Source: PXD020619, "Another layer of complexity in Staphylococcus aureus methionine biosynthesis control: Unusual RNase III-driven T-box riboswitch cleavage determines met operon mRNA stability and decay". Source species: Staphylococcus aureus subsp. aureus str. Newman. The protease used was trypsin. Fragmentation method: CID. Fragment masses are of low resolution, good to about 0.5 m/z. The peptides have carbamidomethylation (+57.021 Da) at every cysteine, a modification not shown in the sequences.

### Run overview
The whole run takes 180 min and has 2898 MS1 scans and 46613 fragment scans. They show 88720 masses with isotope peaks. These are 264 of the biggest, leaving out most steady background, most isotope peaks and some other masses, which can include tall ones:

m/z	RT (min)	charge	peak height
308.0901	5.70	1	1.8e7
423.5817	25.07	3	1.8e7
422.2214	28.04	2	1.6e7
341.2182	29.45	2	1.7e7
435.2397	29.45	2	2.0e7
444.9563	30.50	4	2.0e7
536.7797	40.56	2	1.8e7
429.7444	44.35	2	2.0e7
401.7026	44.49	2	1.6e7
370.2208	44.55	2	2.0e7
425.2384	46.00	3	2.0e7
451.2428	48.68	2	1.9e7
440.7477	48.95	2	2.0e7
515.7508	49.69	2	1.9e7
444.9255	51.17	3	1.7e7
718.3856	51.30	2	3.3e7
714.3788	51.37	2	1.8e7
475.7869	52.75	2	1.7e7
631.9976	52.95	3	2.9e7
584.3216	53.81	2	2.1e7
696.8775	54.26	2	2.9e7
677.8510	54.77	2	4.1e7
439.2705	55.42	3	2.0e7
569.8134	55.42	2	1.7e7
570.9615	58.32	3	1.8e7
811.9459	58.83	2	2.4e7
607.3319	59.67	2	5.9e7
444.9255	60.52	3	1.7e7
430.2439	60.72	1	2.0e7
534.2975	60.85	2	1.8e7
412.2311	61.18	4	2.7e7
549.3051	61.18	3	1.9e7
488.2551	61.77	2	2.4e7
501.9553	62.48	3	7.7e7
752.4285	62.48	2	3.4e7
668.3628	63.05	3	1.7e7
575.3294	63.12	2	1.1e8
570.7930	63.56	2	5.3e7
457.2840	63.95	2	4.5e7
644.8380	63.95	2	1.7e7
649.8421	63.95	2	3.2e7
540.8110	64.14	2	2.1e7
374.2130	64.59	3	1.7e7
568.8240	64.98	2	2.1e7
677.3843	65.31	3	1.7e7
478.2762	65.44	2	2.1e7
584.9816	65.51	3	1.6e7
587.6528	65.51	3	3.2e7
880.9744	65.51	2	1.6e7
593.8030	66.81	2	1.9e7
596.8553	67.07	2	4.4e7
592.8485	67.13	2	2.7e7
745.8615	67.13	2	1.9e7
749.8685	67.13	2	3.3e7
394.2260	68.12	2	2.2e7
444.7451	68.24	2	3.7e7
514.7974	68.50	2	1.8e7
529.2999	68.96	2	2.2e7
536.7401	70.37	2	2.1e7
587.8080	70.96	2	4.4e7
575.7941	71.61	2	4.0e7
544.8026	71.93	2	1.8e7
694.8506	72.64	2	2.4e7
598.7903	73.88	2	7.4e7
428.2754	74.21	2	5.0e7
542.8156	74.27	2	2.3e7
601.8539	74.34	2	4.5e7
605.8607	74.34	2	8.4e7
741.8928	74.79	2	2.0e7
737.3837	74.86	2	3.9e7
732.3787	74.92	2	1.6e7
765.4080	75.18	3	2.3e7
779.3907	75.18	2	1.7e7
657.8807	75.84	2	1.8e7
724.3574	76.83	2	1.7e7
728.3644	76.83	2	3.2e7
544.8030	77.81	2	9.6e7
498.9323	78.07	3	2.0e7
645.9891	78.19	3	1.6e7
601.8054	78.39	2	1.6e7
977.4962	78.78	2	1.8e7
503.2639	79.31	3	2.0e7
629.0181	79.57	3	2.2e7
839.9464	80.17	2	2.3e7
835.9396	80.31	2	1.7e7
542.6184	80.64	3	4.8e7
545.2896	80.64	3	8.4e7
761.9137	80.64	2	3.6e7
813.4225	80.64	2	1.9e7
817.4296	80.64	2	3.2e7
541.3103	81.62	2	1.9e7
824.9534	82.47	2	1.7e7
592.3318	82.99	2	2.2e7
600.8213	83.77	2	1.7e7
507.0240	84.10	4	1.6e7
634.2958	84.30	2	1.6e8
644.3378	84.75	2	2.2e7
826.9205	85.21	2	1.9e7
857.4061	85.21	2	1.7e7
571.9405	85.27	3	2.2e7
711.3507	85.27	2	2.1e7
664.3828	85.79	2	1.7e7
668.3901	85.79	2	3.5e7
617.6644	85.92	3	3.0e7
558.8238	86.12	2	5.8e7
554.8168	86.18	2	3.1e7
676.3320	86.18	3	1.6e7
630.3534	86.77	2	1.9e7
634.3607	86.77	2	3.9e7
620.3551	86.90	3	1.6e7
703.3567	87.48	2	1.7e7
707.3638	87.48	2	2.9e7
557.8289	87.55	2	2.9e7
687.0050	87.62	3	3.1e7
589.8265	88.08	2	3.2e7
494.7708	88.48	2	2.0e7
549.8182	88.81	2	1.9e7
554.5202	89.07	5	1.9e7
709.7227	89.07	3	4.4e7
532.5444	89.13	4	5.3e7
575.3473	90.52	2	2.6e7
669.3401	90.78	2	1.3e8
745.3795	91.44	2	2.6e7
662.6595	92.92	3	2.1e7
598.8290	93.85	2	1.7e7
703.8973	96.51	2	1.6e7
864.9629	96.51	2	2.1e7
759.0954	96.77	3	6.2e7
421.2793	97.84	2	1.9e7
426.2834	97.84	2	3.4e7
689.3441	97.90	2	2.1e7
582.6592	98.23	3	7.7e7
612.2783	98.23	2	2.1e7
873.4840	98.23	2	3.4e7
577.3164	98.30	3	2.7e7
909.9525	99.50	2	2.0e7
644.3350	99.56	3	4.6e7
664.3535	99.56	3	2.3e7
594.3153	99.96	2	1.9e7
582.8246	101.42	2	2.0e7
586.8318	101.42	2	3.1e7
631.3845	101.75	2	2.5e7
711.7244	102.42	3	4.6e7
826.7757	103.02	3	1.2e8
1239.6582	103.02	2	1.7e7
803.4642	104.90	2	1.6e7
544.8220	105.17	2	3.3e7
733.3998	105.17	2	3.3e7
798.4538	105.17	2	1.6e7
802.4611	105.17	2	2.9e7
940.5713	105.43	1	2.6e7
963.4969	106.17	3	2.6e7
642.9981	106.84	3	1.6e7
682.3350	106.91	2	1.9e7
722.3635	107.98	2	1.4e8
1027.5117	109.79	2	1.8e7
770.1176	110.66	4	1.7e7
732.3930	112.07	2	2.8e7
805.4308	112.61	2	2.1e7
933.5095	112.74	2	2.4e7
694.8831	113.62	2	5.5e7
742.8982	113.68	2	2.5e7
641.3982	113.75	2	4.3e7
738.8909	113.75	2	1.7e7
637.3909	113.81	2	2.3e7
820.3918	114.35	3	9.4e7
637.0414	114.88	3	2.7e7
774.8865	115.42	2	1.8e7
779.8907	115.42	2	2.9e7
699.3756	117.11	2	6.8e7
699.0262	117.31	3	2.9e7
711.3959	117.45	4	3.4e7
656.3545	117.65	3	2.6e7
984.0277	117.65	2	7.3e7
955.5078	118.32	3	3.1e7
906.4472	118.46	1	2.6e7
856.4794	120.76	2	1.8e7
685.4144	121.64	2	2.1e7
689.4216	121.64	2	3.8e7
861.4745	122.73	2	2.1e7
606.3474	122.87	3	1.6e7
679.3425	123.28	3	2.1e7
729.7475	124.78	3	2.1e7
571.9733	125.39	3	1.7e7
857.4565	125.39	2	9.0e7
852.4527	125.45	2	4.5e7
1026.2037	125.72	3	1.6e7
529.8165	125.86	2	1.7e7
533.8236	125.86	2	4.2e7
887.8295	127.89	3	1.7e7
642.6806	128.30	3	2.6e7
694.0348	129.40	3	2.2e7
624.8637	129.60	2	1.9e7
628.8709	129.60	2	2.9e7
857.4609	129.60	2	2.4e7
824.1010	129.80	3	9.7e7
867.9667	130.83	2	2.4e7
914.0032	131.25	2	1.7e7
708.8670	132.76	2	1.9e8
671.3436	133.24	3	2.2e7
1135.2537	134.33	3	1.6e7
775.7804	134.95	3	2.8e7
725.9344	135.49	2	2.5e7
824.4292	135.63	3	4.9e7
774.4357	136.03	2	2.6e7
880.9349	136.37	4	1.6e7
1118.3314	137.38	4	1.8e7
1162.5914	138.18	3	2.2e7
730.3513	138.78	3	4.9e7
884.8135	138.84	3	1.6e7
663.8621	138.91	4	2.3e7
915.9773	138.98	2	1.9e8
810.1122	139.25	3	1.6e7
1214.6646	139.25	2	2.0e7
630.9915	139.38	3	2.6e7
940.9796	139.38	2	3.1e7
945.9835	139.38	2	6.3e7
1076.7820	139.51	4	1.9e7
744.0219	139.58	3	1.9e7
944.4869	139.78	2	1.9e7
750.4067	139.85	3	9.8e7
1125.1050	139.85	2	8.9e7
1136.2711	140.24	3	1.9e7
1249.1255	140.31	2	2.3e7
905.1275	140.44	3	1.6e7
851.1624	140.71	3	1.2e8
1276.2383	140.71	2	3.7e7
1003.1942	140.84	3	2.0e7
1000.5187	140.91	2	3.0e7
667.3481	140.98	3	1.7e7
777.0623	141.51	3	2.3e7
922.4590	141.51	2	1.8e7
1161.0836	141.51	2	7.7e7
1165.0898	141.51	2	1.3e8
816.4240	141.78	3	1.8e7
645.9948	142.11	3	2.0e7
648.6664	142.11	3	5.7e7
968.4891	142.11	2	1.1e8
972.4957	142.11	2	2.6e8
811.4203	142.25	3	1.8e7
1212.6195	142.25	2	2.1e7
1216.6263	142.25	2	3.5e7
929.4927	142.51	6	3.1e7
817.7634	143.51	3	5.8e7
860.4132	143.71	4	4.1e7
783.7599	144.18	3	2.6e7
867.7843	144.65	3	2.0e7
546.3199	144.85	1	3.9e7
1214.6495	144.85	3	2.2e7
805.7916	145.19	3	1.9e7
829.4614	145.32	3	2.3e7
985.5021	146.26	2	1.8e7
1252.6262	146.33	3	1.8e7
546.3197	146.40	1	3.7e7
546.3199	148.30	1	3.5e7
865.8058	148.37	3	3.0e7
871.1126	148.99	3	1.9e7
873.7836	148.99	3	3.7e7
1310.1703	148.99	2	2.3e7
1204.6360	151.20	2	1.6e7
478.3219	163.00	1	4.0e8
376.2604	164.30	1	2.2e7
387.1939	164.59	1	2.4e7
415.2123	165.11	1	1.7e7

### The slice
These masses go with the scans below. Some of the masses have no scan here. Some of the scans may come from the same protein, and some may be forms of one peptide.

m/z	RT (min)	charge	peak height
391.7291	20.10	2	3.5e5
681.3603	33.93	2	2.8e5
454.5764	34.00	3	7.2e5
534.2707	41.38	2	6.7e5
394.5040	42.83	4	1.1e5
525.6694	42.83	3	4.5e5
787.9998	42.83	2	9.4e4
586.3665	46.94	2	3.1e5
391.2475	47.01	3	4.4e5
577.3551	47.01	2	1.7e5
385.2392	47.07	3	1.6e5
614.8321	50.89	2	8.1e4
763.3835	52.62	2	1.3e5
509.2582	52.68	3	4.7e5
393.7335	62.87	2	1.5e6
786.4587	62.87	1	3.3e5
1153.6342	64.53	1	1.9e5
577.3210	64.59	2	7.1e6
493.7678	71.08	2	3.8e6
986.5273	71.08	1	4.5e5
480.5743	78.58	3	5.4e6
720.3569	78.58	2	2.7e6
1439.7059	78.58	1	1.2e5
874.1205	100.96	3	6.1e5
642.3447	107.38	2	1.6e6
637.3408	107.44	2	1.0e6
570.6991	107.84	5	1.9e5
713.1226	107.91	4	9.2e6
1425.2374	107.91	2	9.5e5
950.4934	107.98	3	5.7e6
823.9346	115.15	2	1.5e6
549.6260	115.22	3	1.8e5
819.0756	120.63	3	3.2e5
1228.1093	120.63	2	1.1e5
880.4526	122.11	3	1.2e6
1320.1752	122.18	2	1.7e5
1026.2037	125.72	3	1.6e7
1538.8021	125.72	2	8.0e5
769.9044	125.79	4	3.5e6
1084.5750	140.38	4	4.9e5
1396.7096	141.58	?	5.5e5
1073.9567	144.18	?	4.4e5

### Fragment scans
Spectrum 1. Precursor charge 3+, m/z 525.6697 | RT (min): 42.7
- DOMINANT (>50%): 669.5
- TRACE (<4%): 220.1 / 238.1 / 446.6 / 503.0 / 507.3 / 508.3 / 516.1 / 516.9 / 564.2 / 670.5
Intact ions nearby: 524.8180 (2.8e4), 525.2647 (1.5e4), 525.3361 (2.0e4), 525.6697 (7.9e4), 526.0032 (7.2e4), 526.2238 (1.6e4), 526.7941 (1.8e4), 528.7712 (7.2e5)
Best hit: TK[Label:13C(6)15N(2)]PIVAIVGR[Label:13C(6)15N(4)]PNVGK[Label:13C(6)15N(2)] (60%) or another sequence or form (40%)
From: GTPase Der (der, A6QH24), if the peptide is right
Fragment annotation: b2 (238.1), y13+++ (446.6), y13++ (669.5)

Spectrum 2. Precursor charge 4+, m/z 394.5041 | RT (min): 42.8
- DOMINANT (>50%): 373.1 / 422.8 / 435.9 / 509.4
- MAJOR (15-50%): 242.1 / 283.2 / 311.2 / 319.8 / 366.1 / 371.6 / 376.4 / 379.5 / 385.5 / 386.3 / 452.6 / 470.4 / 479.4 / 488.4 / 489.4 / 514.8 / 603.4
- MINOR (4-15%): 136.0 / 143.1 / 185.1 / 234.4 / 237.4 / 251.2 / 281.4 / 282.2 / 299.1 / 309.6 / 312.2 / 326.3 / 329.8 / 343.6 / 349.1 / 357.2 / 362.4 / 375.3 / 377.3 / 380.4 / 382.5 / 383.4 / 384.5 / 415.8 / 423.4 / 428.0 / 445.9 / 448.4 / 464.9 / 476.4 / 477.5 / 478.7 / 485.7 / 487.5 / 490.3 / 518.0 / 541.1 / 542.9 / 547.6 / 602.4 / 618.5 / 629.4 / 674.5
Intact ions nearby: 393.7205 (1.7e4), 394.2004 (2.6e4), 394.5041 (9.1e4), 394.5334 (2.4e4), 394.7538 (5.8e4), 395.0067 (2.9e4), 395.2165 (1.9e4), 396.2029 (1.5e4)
Best hit: TK[Label:13C(6)15N(2)]PIVAIVGR[Label:13C(6)15N(4)]PNVGK[Label:13C(6)15N(2)] (99%)
From: GTPase Der (der, A6QH24)
Fragment annotation: y3 (311.2), b7++ (366.1), y7++ (373.1), b8++ (415.8), y8++ (422.8), b4 (448.4), y9++ (479.4), y10++ (514.8), b6 (618.5)

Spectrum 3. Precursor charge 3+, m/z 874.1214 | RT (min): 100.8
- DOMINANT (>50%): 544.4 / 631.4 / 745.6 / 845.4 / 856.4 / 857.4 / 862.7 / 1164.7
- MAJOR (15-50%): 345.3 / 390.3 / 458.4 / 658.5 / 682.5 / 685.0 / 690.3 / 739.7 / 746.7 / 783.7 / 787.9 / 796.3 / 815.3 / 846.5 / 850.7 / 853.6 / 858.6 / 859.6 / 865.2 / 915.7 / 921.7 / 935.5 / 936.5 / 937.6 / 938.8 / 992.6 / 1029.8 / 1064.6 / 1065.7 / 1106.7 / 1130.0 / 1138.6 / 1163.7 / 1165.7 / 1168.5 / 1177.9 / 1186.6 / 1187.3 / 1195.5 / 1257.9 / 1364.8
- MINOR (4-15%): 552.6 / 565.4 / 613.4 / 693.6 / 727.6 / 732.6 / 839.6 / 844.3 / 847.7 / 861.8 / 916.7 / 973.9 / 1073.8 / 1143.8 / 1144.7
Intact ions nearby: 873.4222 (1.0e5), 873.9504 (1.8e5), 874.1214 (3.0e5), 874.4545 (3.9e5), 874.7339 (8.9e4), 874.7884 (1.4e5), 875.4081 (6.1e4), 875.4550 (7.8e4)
Best hit: KPTQNYIFNEQNNNGLSSLIIGR (99%)
From: non-specific protein-tyrosine kinase (capB, A0A0H3K5M2)
Fragment annotation: y3 (345.3), y4 (458.4), y6 (658.5), b11++ (682.5), y13++ (693.6), y7-H2O (727.6), b6 (732.6), b12++ (739.7), y7 (745.6), y7 M+1 (746.7), y15++ (815.3), b7 (845.4), b7 M+1 (846.5), b14++ (853.6), y8 (858.6), y9 (915.7), y9 M+1 (916.7), b16++ (938.8), b8 (992.6), y10 (1029.8), b9 (1106.7), b20++ or y20-H2O++ (1138.6), y11 (1143.8), y11 M+1 (1144.7), b21++ (1195.5), y12 (1257.9)

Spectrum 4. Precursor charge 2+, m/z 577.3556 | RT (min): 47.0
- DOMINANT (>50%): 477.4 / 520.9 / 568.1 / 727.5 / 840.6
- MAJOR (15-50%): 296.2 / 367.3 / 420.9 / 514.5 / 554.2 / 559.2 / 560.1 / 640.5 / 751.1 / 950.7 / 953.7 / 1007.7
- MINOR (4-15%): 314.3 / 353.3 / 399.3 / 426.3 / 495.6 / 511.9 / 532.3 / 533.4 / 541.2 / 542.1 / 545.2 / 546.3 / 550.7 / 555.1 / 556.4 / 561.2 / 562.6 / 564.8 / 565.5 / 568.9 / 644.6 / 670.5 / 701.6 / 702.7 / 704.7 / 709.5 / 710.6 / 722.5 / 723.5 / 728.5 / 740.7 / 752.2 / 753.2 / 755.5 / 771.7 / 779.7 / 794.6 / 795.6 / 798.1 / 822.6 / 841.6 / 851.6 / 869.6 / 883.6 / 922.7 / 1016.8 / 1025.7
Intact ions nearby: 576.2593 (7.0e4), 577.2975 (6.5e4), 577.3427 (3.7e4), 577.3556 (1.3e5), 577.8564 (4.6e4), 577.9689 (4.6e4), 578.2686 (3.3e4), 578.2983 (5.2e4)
Best hit: LSIIGRPNVGK (99%)
From: GTPase Der (der, A6QH24)
Fragment annotation: b3-H2O (296.2), b3 (314.3), y4-H2O or a4 (399.3), y8++ (420.9), y9++ (477.4), y10-H2O++ (511.9), y5 (514.5), y10++ (520.9), precursor-H2O++ (568.1), b6 (640.5), y6 (670.5), y7 (727.5), y7 M+1 (728.5), y8-H2O (822.6), y8 (840.6), y8 M+1 (841.6), b8 (851.6), a9 (922.7), b9 (950.7), y9 (953.7), b10 (1007.7)

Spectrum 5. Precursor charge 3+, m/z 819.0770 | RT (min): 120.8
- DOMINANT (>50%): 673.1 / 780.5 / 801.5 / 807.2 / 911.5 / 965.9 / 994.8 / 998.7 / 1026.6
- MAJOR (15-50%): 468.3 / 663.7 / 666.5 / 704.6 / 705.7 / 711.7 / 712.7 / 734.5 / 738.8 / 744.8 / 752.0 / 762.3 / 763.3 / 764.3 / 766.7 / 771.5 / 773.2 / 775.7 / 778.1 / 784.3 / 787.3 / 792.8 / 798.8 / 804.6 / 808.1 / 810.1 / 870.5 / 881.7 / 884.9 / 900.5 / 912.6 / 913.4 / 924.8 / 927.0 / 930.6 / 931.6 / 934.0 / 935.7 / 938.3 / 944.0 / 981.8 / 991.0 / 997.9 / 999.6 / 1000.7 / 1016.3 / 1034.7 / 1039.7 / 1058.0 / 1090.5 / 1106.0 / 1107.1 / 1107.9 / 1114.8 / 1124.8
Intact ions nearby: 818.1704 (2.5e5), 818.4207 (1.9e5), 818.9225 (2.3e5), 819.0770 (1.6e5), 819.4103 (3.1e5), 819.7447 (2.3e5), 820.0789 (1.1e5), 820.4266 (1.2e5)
Best hit: VQSSTLNEVVTDAISMNPTPTDK[Label:13C(6)15N(2)] (90%)
From: GTPase Der (der, A6QH24)
Fragment annotation: y4 (468.3), y6 (666.5), b13++ (673.1), b15++ (773.2), y7 (780.5), y8 (911.5), y8 M+1 (912.6), b18++ (944.0), b19++ (994.8), y9 (998.7), y9 M+1 (999.6), y21++ (1114.8)

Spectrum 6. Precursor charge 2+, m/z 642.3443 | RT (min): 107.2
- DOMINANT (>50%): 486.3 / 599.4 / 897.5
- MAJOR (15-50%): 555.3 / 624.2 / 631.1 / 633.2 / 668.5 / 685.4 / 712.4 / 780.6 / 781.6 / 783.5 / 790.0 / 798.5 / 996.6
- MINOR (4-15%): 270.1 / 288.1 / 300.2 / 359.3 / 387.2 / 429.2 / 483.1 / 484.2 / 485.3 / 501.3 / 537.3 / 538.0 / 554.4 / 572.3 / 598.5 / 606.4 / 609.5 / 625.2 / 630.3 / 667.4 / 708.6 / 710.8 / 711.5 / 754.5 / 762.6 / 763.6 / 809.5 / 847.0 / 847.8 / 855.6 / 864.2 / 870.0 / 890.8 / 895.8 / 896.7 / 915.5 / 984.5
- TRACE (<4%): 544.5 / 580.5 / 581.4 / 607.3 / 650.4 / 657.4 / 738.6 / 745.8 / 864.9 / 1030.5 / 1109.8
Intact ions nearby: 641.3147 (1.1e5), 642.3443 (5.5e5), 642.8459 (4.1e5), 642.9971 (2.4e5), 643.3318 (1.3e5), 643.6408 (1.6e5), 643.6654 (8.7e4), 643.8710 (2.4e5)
Best hit: SSLVNAILGEDR[Label:13C(6)15N(4)] (99%)
From: GTPase Der (der, A6QH24)
Fragment annotation: b3-H2O (270.1), b3 (288.1), y2 (300.2), a4 (359.3), b4 (387.2), y3 (429.2), b5-NH3 (484.2), y4 (486.3), b5 (501.3), b6-H2O (554.4), b6-NH3 or y10++ (555.3), b6 (572.3), y5-H2O (581.4), y5 (599.4), precursor-H2O++ (633.2), a7 (657.4), b7-H2O (667.4), b7-NH3 (668.5), b7 (685.4), y6 (712.4), b8-H2O (780.6), y7 (783.5), b8 (798.5), b9 (855.6), y8 (897.5), b10 (984.5), y9 (996.6)

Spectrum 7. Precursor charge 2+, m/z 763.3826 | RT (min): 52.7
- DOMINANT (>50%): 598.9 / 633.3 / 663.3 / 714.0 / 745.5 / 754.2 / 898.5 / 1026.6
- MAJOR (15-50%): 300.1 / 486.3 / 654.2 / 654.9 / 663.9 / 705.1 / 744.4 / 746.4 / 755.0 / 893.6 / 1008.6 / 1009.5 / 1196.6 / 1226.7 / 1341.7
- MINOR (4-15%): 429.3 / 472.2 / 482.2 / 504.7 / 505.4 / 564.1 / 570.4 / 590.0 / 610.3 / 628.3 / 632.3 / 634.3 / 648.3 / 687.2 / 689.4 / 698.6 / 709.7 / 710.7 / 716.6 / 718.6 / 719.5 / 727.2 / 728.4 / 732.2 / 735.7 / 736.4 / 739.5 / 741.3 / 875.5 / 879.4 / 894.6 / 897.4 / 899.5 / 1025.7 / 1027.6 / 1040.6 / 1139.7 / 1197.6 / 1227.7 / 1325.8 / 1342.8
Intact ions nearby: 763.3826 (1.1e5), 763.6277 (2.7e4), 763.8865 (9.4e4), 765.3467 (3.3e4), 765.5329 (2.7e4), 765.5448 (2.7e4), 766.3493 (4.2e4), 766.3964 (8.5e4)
Best hit: VTEGLQK[Label:13C(6)15N(2)]EFGEDR[Label:13C(6)15N(4)] (99%)
From: Pyruvate dehydrogenase E1 component subunit beta (pdhB, P0A0A3)
Fragment annotation: y2 (300.1), y3 (429.3), a5 (472.2), b5-H2O (482.2), y4 (486.3), y9++ (570.4), y10-H2O++ (590.0), y10++ (598.9), b6-H2O (610.3), b6 (628.3), y5 (633.3), y5 M+1 (634.3), y11++ (663.3), y12-H2O++ (705.1), y12++ (714.0), precursor-H2O++ (754.2), b8-H2O (875.5), b8 (893.6), b8 M+1 (894.6), y7 (898.5), y7 M+1 (899.5), y8-H2O (1008.6), y8-NH3 (1009.5), y8 (1026.6), y8 M+1 (1027.6), b9 (1040.6), y9 (1139.7), y10 (1196.6), y10 M+1 (1197.6), b11 (1226.7), b11 M+1 (1227.7), y11 (1325.8), b12 (1341.7), b12 M+1 (1342.8)

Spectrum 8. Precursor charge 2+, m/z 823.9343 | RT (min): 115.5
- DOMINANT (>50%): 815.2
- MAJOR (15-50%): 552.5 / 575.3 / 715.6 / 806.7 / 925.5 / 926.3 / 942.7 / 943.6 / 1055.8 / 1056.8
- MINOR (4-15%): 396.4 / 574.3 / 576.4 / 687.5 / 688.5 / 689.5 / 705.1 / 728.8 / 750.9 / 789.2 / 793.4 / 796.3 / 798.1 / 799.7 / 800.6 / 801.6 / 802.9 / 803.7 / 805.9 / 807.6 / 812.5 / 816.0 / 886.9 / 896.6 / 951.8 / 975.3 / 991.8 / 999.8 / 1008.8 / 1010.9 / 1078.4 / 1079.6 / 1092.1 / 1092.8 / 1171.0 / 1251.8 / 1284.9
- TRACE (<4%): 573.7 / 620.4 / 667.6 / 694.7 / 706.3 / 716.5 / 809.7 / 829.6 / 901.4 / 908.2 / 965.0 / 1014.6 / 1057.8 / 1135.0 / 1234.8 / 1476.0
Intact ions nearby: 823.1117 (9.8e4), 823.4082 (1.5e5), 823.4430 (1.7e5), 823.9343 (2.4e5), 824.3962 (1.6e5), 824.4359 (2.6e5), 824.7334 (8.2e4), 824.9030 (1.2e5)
Best hit: QSFNDILNYGVQIK[Label:13C(6)15N(2)] (99%)
From: Uncharacterized protein (NWMN_1730, A0A0H3K972)
Fragment annotation: y3 (396.4), y5 (552.5), b5-H2O (574.3), b5-NH3 (575.3), b5-NH3 M+1 (576.4), b6-H2O (687.5), b6-NH3 (688.5), b6-NH3 M+1 (689.5), y6 (715.6), b7-NH3 (801.6), y7-NH3 (812.5), precursor-H2O++ (815.2), y7 (829.6), y8 (942.7), y8 M+1 (943.6), y9 (1055.8), b11 (1251.8), y11 (1284.9)

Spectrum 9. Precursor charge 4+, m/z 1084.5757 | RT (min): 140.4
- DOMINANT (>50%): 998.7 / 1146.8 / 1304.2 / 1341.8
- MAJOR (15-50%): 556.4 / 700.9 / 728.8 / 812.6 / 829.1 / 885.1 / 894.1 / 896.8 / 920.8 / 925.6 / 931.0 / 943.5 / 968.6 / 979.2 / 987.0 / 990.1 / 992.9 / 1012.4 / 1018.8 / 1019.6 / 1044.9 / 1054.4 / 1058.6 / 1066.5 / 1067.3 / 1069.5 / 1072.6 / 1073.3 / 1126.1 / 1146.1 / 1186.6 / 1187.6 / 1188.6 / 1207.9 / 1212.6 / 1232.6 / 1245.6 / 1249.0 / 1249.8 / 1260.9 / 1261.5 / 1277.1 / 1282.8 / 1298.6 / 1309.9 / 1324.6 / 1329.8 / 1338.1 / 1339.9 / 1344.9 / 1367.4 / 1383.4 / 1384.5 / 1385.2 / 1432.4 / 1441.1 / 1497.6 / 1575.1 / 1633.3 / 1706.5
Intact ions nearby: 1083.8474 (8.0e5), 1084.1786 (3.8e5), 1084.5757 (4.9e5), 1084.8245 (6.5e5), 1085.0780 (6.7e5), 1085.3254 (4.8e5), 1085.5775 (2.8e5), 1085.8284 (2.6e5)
Best hit: YGLSNIVVHAPYIINIANTTK[Label:13C(6)15N(2)]PETFNLGVDFLQQEIER[Label:13C(6)15N(4)] (90%)
From: Probable endonuclease 4 (nfo, A6QHA0)
Fragment annotation: y4 (556.4), y6 (812.6), y7 (925.6), b27+++ (998.7), b19-H2O++ (1018.8), y8 (1072.6), b21++ (1146.1), y9 (1187.6), y9 M+1 (1188.6), b34+++ (1260.9), b24++ (1309.9), b25++ (1383.4), b29++ (1575.1)

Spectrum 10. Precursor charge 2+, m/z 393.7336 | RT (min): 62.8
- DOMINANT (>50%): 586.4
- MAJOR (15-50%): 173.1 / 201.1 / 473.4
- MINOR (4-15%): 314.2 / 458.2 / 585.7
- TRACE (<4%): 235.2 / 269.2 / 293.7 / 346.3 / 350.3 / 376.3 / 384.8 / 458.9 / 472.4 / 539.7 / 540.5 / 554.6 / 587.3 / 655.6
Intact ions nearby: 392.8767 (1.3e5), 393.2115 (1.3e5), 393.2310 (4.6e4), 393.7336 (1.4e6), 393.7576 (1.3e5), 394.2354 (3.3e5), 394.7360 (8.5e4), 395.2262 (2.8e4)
Best hit: SLLGNFK[Label:13C(6)15N(2)] (98%)
From: Uncharacterized protein (NWMN_1730, A0A0H3K972)
Fragment annotation: a2 (173.1), b2 (201.1), b3 (314.2), precursor-H2O++ (384.8), y4 (473.4), y5 (586.4), y5 M+1 (587.3)

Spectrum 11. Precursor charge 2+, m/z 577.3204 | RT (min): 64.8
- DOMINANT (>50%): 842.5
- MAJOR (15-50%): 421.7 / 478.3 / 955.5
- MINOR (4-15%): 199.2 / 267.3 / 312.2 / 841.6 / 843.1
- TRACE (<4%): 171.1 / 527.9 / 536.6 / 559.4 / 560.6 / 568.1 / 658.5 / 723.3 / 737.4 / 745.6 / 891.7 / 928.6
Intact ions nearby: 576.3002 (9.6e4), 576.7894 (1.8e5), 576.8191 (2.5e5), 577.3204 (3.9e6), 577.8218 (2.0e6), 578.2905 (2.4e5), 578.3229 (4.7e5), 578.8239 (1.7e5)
Best hit: VVIPSGPYDAK[Label:13C(6)15N(2)] (99%)
From: Pyruvate dehydrogenase E1 component subunit beta (pdhB, P0A0A3)
Fragment annotation: a2 (171.1), b2 (199.2), b3 (312.2), y8++ (421.7), y9++ or b5-H2O (478.3), y6 (658.5), y8 (842.5), b9 (928.6), y9 (955.5)

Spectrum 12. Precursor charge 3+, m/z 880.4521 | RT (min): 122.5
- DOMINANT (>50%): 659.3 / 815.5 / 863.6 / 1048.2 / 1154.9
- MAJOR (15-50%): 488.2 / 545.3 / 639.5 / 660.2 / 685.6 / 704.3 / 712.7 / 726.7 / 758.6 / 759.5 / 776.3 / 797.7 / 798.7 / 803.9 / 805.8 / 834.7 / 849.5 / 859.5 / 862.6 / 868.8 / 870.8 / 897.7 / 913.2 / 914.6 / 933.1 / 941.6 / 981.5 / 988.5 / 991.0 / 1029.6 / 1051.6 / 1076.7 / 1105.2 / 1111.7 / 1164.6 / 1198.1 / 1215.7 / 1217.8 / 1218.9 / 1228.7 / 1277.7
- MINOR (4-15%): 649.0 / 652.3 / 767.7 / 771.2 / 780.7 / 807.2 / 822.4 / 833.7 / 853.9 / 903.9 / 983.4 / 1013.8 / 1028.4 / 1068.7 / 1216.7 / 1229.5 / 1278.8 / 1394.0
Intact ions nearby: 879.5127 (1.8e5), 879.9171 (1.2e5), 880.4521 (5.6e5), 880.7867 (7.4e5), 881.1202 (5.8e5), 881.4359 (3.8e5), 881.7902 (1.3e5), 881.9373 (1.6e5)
Best hit: TELK[Label:13C(6)15N(2)]NDQDVLIFGEDVGVNGGVFR[Label:13C(6)15N(4)] (99%)
From: Pyruvate dehydrogenase E1 component subunit beta (pdhB, P0A0A3)
Fragment annotation: y4 (488.2), y5 (545.3), b11++ (639.5), y6 (659.3), y6 M+1 (660.2), y7 (758.6), y8 (815.5), b15++ (863.6), b16++ (913.2), y9 (914.6), b17++ (941.6), b18++ (991.0), y10 (1029.6), b19++ (1048.2), b9 (1051.6), b20++ (1076.7), b21++ (1105.2), b22++ (1154.9), b10 (1164.6), y12 (1215.7), y12 M+1 (1216.7), b11 (1277.7), b11 M+1 (1278.8)

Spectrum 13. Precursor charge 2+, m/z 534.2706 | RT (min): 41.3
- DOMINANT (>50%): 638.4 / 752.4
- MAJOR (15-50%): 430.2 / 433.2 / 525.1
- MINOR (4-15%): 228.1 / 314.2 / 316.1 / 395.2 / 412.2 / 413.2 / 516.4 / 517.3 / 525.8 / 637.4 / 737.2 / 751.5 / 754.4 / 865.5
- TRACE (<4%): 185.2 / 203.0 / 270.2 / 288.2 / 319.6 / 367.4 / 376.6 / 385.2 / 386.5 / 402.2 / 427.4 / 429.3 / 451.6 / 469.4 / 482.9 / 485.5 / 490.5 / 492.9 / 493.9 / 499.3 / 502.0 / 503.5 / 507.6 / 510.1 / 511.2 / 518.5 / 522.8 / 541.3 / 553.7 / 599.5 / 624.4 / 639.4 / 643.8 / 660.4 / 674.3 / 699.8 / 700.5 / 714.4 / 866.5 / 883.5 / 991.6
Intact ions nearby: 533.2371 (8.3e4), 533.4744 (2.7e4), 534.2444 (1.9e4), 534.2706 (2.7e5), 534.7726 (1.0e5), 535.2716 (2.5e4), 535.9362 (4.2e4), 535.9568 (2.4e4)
Best hit: SDINPNIER[Label:13C(6)15N(4)] (99%)
From: Uncharacterized protein (NWMN_1730, A0A0H3K972)
Fragment annotation: b2 (203.0), y2 (314.2), b3 (316.1), a4 (402.2), b4-H2O (412.2), b4-NH3 (413.2), b4 (430.2), y7++ (433.2), precursor-H2O++ (525.1), b6-NH3 (624.4), y5 (638.4), y5 M+1 (639.4), y6 (752.4), b7 (754.4), y7 (865.5), y7 M+1 (866.5)

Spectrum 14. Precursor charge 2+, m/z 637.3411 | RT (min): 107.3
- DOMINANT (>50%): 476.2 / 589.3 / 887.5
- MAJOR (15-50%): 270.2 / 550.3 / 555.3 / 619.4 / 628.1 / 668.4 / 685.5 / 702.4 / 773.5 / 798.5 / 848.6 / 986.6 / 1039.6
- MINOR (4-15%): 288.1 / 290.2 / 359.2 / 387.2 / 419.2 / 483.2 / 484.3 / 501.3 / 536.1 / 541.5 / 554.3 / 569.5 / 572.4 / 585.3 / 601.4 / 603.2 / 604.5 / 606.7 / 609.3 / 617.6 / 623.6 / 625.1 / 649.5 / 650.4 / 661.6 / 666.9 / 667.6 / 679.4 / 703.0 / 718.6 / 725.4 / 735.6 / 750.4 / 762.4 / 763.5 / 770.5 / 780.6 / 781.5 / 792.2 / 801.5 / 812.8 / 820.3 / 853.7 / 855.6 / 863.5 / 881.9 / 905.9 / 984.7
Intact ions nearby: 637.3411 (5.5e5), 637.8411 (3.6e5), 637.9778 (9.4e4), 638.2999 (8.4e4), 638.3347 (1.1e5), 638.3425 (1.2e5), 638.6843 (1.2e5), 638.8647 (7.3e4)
Compared with scan 6, this peptide measures about 10.01 Da lighter. Shared peaks include that scan's b3, b4, b5, b6, b7, b8, b9 and b10. Shifted by that mass: that scan's y2 to 290.2, y3 to 419.2, y4 to 476.2, y5 to 589.3, y6 to 702.4.
Best hit: SSLVNAILGEDR (99%)
From: GTPase Der (der, A6QH24)
Fragment annotation: b3-H2O (270.2), b3 (288.1), y2 (290.2), a4 (359.2), b4 (387.2), y3 (419.2), y4 (476.2), b5-H2O (483.2), b5-NH3 (484.3), b5 (501.3), y10++ (550.3), b6-H2O (554.3), b6-NH3 (555.3), b6 (572.4), y5 (589.3), b7-NH3 (668.4), b7 (685.5), y6 (702.4), a8 (770.5), y7 (773.5), b8-H2O (780.6), b8 (798.5), b9 (855.6), y8 (887.5), b10 (984.7), y9 (986.6)

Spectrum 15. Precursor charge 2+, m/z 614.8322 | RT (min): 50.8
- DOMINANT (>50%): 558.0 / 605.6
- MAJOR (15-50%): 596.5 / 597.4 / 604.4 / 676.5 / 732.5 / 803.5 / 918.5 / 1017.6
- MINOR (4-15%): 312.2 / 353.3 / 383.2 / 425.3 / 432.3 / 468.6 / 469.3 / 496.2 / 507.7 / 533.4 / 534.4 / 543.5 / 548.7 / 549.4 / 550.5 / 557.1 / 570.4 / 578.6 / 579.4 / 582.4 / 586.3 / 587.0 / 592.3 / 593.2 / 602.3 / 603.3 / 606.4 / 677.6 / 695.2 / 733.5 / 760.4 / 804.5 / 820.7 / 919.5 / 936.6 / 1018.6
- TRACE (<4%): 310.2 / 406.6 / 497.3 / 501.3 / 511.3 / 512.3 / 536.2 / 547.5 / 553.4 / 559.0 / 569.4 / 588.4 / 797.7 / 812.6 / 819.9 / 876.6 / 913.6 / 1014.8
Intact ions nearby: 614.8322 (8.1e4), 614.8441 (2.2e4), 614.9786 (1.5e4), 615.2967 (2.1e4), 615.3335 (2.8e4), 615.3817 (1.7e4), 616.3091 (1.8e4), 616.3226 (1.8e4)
Best hit: LPVDAQATSAVR selected as M+1 (90%)
From: Aerobactin biosynthesis IucA/IucC family protein (NWMN_2080, A0A0H3K9W0)
Fragment annotation: b3 (310.2), b4 (425.3), y4 (432.3), y5 (533.4), y5 M+1 (534.4), y11++ (558.0), y6 (604.4), precursor-H2O++ (605.6), y7 (732.5), y7 M+1 (733.5), y8 (803.5), y8 M+1 (804.5), y9 (918.5), y9 M+1 (919.5), b10-H2O (936.6), y10 (1017.6), y10 M+1 (1018.6)

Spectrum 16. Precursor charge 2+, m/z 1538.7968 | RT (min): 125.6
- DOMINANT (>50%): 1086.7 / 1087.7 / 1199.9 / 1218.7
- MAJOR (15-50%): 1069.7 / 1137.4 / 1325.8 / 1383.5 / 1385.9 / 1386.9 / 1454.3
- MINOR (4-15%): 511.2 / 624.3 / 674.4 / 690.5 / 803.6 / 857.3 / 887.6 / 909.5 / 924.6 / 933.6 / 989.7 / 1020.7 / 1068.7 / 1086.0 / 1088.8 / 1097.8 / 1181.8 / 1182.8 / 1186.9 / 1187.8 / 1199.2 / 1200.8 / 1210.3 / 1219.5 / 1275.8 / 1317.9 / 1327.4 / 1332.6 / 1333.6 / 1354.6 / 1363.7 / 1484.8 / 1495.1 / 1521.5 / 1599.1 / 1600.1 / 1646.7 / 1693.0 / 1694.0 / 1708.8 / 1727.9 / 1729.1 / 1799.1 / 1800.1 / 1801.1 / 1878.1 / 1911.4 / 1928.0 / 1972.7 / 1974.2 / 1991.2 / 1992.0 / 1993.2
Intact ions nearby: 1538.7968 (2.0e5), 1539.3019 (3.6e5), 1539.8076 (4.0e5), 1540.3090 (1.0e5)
Best hit: VAAADTIYPFTQAENVWLPNK[Label:13C(6)15N(2)]NDIIEK[Label:13C(6)15N(2)] (90%)
From: Pyruvate dehydrogenase E1 component subunit beta (pdhB, P0A0A3)
Fragment annotation: y8 (989.7), y9-H2O (1068.7), y9-NH3 (1069.7), y9 (1086.7), y9 M+1 (1087.7), y10-H2O (1181.8), y10-NH3 (1182.8), y10 (1199.9), y10 M+1 (1200.8), y11 (1385.9), y11 M+1 (1386.9), y13 (1599.1), y13 M+1 (1600.1), y15 (1799.1), y15 M+1 (1800.1), b17 (1878.1), b18 (1991.2), b18 M+1 (1992.0)

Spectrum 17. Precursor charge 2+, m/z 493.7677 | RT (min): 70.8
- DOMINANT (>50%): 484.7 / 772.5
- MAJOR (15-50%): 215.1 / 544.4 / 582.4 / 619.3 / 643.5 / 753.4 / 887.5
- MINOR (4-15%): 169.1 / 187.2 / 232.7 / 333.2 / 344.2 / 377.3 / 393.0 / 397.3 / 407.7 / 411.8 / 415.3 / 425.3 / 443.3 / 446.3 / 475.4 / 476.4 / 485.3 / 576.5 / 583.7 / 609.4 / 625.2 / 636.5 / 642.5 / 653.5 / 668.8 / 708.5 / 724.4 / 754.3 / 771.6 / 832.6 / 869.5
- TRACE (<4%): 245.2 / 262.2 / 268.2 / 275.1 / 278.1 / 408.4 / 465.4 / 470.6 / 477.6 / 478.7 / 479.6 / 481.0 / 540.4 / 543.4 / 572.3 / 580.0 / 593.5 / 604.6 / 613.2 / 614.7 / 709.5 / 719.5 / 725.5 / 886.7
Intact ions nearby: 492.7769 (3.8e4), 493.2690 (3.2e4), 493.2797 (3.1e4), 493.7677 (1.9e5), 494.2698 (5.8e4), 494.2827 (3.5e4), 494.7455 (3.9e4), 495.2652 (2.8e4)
Best hit: VDEVEFIK[Label:13C(6)15N(2)] (99%)
From: Large ribosomal subunit protein bL25 (rplY, Q99WA2)
Fragment annotation: a2 (187.2), b2 (215.1), b3 (344.2), y3 (415.3), b4-H2O (425.3), b4 (443.3), precursor-H2O++ (484.7), y4 (544.4), b5 (572.3), y5 (643.5), b6 (719.5), y6 (772.5), b7 (832.6), y7-H2O (869.5), y7 (887.5)

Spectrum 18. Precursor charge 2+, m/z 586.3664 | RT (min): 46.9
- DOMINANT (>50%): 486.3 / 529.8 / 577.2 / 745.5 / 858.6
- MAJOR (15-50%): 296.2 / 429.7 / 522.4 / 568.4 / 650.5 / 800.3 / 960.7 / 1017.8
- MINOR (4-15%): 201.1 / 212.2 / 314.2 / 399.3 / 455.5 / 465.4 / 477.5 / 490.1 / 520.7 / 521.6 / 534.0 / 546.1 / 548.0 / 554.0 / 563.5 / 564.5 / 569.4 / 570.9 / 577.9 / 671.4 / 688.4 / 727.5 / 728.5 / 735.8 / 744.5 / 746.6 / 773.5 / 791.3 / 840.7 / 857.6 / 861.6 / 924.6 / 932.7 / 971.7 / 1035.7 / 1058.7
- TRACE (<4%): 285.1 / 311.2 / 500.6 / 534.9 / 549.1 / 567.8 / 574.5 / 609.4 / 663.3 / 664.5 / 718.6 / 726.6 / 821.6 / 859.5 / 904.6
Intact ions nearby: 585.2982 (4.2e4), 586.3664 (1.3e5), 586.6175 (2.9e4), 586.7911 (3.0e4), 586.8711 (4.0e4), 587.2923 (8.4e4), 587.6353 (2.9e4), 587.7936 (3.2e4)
Compared with scan 4, the neutral mass is about 18.02 Da heavier. The peaks in common include scan 4's b3. Moved by the same mass, divided by the ion's charge: scan 4's y6 to 688.4, y7 to 745.5, y8 to 858.6, y9 to 971.7, y9++ to 486.3.
Best hit: LSIIGR[Label:13C(6)15N(4)]PNVGK[Label:13C(6)15N(2)] (99%)
From: GTPase Der (der, A6QH24)
Fragment annotation: y2 (212.2), b3-H2O (296.2), y3 (311.2), b3 (314.2), a4 (399.3), y9++ (486.3), y5 (522.4), y10++ (529.8), precursor-H2O++ (577.2), b6 (650.5), y6-NH3 (671.4), y6 (688.4), y7-H2O (727.5), y7 (745.5), y7 M+1 (746.6), y8 (858.6), y8 M+1 (859.5), b8 (861.6), b9 (960.7), y9 (971.7), b10 (1017.8), y10 (1058.7)

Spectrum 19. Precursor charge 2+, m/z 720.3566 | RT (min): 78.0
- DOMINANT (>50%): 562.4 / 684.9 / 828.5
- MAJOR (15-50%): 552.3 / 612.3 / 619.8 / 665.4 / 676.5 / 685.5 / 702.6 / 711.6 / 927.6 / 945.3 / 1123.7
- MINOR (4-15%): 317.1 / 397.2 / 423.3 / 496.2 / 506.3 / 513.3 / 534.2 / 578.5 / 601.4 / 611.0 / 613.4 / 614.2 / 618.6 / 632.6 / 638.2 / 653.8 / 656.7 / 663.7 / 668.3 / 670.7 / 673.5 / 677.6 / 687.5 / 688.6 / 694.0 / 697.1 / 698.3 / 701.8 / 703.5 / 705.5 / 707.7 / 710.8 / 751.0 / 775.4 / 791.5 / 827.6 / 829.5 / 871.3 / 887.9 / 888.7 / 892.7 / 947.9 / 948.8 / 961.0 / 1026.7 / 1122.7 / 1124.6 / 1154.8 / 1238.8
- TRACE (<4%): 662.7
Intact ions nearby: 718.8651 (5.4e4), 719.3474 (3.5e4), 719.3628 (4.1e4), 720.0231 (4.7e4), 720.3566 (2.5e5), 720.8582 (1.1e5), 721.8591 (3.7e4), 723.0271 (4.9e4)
Best hit: SNDPVVYLEHMK[Label:13C(6)15N(2)] (99%)
From: Pyruvate dehydrogenase E1 component subunit beta (pdhB, P0A0A3)
Fragment annotation: b3 (317.1), b4-NH3 (397.2), y3 (423.3), b5-NH3 (496.2), b5 (513.3), y4 (552.3), y9++ (562.4), b6 (612.3), b6 M+1 (613.4), y10++ (619.8), y5 (665.4), precursor-H2O++ (711.6), b7 (775.4), y6 (828.5), y6 M+1 (829.5), b8 (888.7), y7 (927.6), y8 (1026.7), y9 (1123.7), y9 M+1 (1124.6), b10 (1154.8), y10 (1238.8)

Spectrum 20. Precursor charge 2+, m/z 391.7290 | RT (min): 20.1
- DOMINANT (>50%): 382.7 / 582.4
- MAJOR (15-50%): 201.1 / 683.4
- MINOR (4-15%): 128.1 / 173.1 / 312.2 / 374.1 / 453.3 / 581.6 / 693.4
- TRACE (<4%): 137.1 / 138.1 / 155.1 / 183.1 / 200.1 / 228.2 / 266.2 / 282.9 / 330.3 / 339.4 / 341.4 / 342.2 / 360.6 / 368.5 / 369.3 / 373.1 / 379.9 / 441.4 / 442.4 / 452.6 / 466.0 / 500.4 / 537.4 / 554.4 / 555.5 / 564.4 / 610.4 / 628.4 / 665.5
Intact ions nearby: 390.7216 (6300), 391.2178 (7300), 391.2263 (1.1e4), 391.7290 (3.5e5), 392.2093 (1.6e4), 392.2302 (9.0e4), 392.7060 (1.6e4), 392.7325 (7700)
Compared with scan 7, this peptide measures about 743.31 Da lighter. Recurring here: scan 7's b6. Shifted by that mass, divided by the ion's charge: scan 7's y7 to 155.1 (y1 here), y10 to 453.3 (y4 here), y11 to 582.4 (y5 here), y12++ to 342.2 (y6++ here).
Best hit: VTEGLQK[Label:13C(6)15N(2)] (99%)
From: Pyruvate dehydrogenase E1 component subunit beta (pdhB, P0A0A3)
Fragment annotation: y1 (155.1), a2 (173.1), b2-H2O (183.1), b2 (201.1), b3-H2O (312.2), y6++ (342.2), precursor-H2O++ (382.7), y4 (453.3), y5 (582.4), b6 (628.4), y6-H2O (665.5), y6 (683.4)

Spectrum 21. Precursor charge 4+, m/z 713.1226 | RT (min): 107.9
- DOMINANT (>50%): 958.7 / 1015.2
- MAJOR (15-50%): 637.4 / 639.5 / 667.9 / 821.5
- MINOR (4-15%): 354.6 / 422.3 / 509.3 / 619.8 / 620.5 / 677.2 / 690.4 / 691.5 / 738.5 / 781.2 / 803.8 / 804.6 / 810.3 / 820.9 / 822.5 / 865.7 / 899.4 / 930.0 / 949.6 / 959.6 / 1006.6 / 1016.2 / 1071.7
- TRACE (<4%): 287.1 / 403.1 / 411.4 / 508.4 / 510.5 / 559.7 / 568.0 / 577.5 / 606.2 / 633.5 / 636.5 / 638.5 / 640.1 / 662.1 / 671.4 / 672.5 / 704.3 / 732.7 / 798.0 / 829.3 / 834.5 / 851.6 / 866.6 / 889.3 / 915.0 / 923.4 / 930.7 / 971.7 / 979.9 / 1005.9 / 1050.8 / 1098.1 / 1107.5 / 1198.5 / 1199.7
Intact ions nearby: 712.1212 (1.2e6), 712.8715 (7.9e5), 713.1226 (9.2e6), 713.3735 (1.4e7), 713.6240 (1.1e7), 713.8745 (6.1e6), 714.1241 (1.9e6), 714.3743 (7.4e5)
Best hit: SPFGGGVHTPELHADNLEGILAQSPGLK[Label:13C(6)15N(2)] (99%)
From: Pyruvate dehydrogenase E1 component subunit beta (pdhB, P0A0A3)
Fragment annotation: y8++ (411.4), y4 (422.3), y5 (509.3), y5 M+1 (510.5), y6 (637.4), y6 M+1 (638.5), b19+++ (639.5), b20+++ (677.2), y7-H2O (690.4), b23+++ (781.2), b24+++ (810.3), y8 (821.5), y8 M+1 (822.5), b17++ (865.7), b18++ (930.0), b19++ (958.7), b20++ (1015.2), b21++ (1071.7)

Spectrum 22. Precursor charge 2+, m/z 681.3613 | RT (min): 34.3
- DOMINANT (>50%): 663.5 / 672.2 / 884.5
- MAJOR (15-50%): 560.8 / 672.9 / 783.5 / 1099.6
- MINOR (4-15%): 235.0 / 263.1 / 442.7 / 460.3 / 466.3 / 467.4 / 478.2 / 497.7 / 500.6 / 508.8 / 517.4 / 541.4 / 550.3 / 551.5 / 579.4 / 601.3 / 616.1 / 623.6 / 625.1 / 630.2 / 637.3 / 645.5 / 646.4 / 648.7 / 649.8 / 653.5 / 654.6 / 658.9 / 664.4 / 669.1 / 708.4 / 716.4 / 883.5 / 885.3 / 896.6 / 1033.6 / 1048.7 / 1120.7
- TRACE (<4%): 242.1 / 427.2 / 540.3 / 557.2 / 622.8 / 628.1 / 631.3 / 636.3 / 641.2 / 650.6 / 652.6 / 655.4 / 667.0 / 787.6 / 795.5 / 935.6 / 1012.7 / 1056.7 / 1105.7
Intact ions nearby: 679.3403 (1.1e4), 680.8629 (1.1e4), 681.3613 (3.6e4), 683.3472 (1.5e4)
Best hit: LQSHIENLQNR[Label:13C(6)15N(4)] (99%)
From: Uncharacterized protein (NWMN_1730, A0A0H3K972)
Fragment annotation: y3 (427.2), b4 (466.3), y8++ (517.4), y4 (540.3), y9++ (560.8), b5 (579.4), y5-NH3 (637.3), y5 (654.6), y5 M+1 (655.4), precursor-H2O++ (672.2), b6 (708.4), y6 (783.5), y7 (896.6), b8 (935.6), y8 (1033.6), y9 (1120.7)

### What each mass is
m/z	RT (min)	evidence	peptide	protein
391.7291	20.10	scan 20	VTEGLQK[Label:13C(6)15N(2)]	pdhB
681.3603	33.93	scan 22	LQSHIENLQNR[Label:13C(6)15N(4)]	Uncharacterized protein (A0A0H3K972)
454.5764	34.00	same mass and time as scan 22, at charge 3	LQSHIENLQNR[Label:13C(6)15N(4)]	Uncharacterized protein (A0A0H3K972)
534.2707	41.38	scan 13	SDINPNIER[Label:13C(6)15N(4)]	Uncharacterized protein (A0A0H3K972)
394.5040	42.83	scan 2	TK[Label:13C(6)15N(2)]PIVAIVGR[Label:13C(6)15N(4)]PNVGK[Label:13C(6)15N(2)]	der
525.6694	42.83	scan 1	TK[Label:13C(6)15N(2)]PIVAIVGR[Label:13C(6)15N(4)]PNVGK[Label:13C(6)15N(2)] (uncertain)	der, if the peptide is right
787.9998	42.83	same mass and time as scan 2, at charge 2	TK[Label:13C(6)15N(2)]PIVAIVGR[Label:13C(6)15N(4)]PNVGK[Label:13C(6)15N(2)]	der
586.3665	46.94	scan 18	LSIIGR[Label:13C(6)15N(4)]PNVGK[Label:13C(6)15N(2)]	der
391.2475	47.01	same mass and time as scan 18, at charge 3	LSIIGR[Label:13C(6)15N(4)]PNVGK[Label:13C(6)15N(2)]	der
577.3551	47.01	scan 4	LSIIGRPNVGK	der
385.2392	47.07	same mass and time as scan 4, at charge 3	LSIIGRPNVGK	der
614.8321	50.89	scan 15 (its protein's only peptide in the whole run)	LPVDAQATSAVR selected as M+1	Aerobactin biosynthesis IucA/IucC family protein (A0A0H3K9W0) (rests on one peptide)
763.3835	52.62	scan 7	VTEGLQK[Label:13C(6)15N(2)]EFGEDR[Label:13C(6)15N(4)]	pdhB
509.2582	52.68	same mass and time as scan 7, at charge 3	VTEGLQK[Label:13C(6)15N(2)]EFGEDR[Label:13C(6)15N(4)]	pdhB
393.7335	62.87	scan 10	SLLGNFK[Label:13C(6)15N(2)]	Uncharacterized protein (A0A0H3K972)
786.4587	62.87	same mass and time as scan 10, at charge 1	SLLGNFK[Label:13C(6)15N(2)]	Uncharacterized protein (A0A0H3K972)
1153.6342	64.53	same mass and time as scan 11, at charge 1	VVIPSGPYDAK[Label:13C(6)15N(2)]	pdhB
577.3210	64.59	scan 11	VVIPSGPYDAK[Label:13C(6)15N(2)]	pdhB
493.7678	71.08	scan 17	VDEVEFIK[Label:13C(6)15N(2)]	rplY
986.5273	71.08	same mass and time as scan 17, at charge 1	VDEVEFIK[Label:13C(6)15N(2)]	rplY
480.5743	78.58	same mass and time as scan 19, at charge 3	SNDPVVYLEHMK[Label:13C(6)15N(2)]	pdhB
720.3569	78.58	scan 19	SNDPVVYLEHMK[Label:13C(6)15N(2)]	pdhB
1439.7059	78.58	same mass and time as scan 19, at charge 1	SNDPVVYLEHMK[Label:13C(6)15N(2)]	pdhB
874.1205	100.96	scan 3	KPTQNYIFNEQNNNGLSSLIIGR	capB
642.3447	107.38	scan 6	SSLVNAILGEDR[Label:13C(6)15N(4)]	der
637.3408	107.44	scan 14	SSLVNAILGEDR	der
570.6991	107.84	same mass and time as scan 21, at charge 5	SPFGGGVHTPELHADNLEGILAQSPGLK[Label:13C(6)15N(2)]	pdhB
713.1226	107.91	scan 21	SPFGGGVHTPELHADNLEGILAQSPGLK[Label:13C(6)15N(2)]	pdhB
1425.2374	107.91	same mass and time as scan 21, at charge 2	SPFGGGVHTPELHADNLEGILAQSPGLK[Label:13C(6)15N(2)]	pdhB
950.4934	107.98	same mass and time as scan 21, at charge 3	SPFGGGVHTPELHADNLEGILAQSPGLK[Label:13C(6)15N(2)]	pdhB
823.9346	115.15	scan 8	QSFNDILNYGVQIK[Label:13C(6)15N(2)]	Uncharacterized protein (A0A0H3K972)
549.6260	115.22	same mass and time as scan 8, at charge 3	QSFNDILNYGVQIK[Label:13C(6)15N(2)]	Uncharacterized protein (A0A0H3K972)
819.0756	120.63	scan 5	VQSSTLNEVVTDAISMNPTPTDK[Label:13C(6)15N(2)]	der
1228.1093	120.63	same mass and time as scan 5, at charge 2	VQSSTLNEVVTDAISMNPTPTDK[Label:13C(6)15N(2)]	der
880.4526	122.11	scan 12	TELK[Label:13C(6)15N(2)]NDQDVLIFGEDVGVNGGVFR[Label:13C(6)15N(4)]	pdhB
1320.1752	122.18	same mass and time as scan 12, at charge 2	TELK[Label:13C(6)15N(2)]NDQDVLIFGEDVGVNGGVFR[Label:13C(6)15N(4)]	pdhB
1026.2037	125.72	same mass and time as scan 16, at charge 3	VAAADTIYPFTQAENVWLPNK[Label:13C(6)15N(2)]NDIIEK[Label:13C(6)15N(2)]	pdhB
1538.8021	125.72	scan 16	VAAADTIYPFTQAENVWLPNK[Label:13C(6)15N(2)]NDIIEK[Label:13C(6)15N(2)]	pdhB
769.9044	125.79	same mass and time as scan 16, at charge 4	VAAADTIYPFTQAENVWLPNK[Label:13C(6)15N(2)]NDIIEK[Label:13C(6)15N(2)]	pdhB
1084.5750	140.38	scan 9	YGLSNIVVHAPYIINIANTTK[Label:13C(6)15N(2)]PETFNLGVDFLQQEIER[Label:13C(6)15N(4)]	nfo
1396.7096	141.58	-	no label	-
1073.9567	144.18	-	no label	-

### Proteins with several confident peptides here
- Scans 2, 4, 5, 6, 14 and 18: 4 peptides of GTPase Der (der, A6QH24). These scans cover residues 2-16, 178-200 and 354-376 of its 436 residues. Scan 1 may belong here too.
- Scans 7, 11, 12, 16, 19, 20 and 21: 7 peptides of Pyruvate dehydrogenase E1 component subunit beta (pdhB, P0A0A3). These scans cover residues 16-52, 117-155, 164-175 and 292-318 of its 325 residues.
- Scans 8, 10, 13 and 22: 4 peptides of Uncharacterized protein (NWMN_1730, A0A0H3K972). These scans cover residues 56-69 and 85-111 of its 121 residues.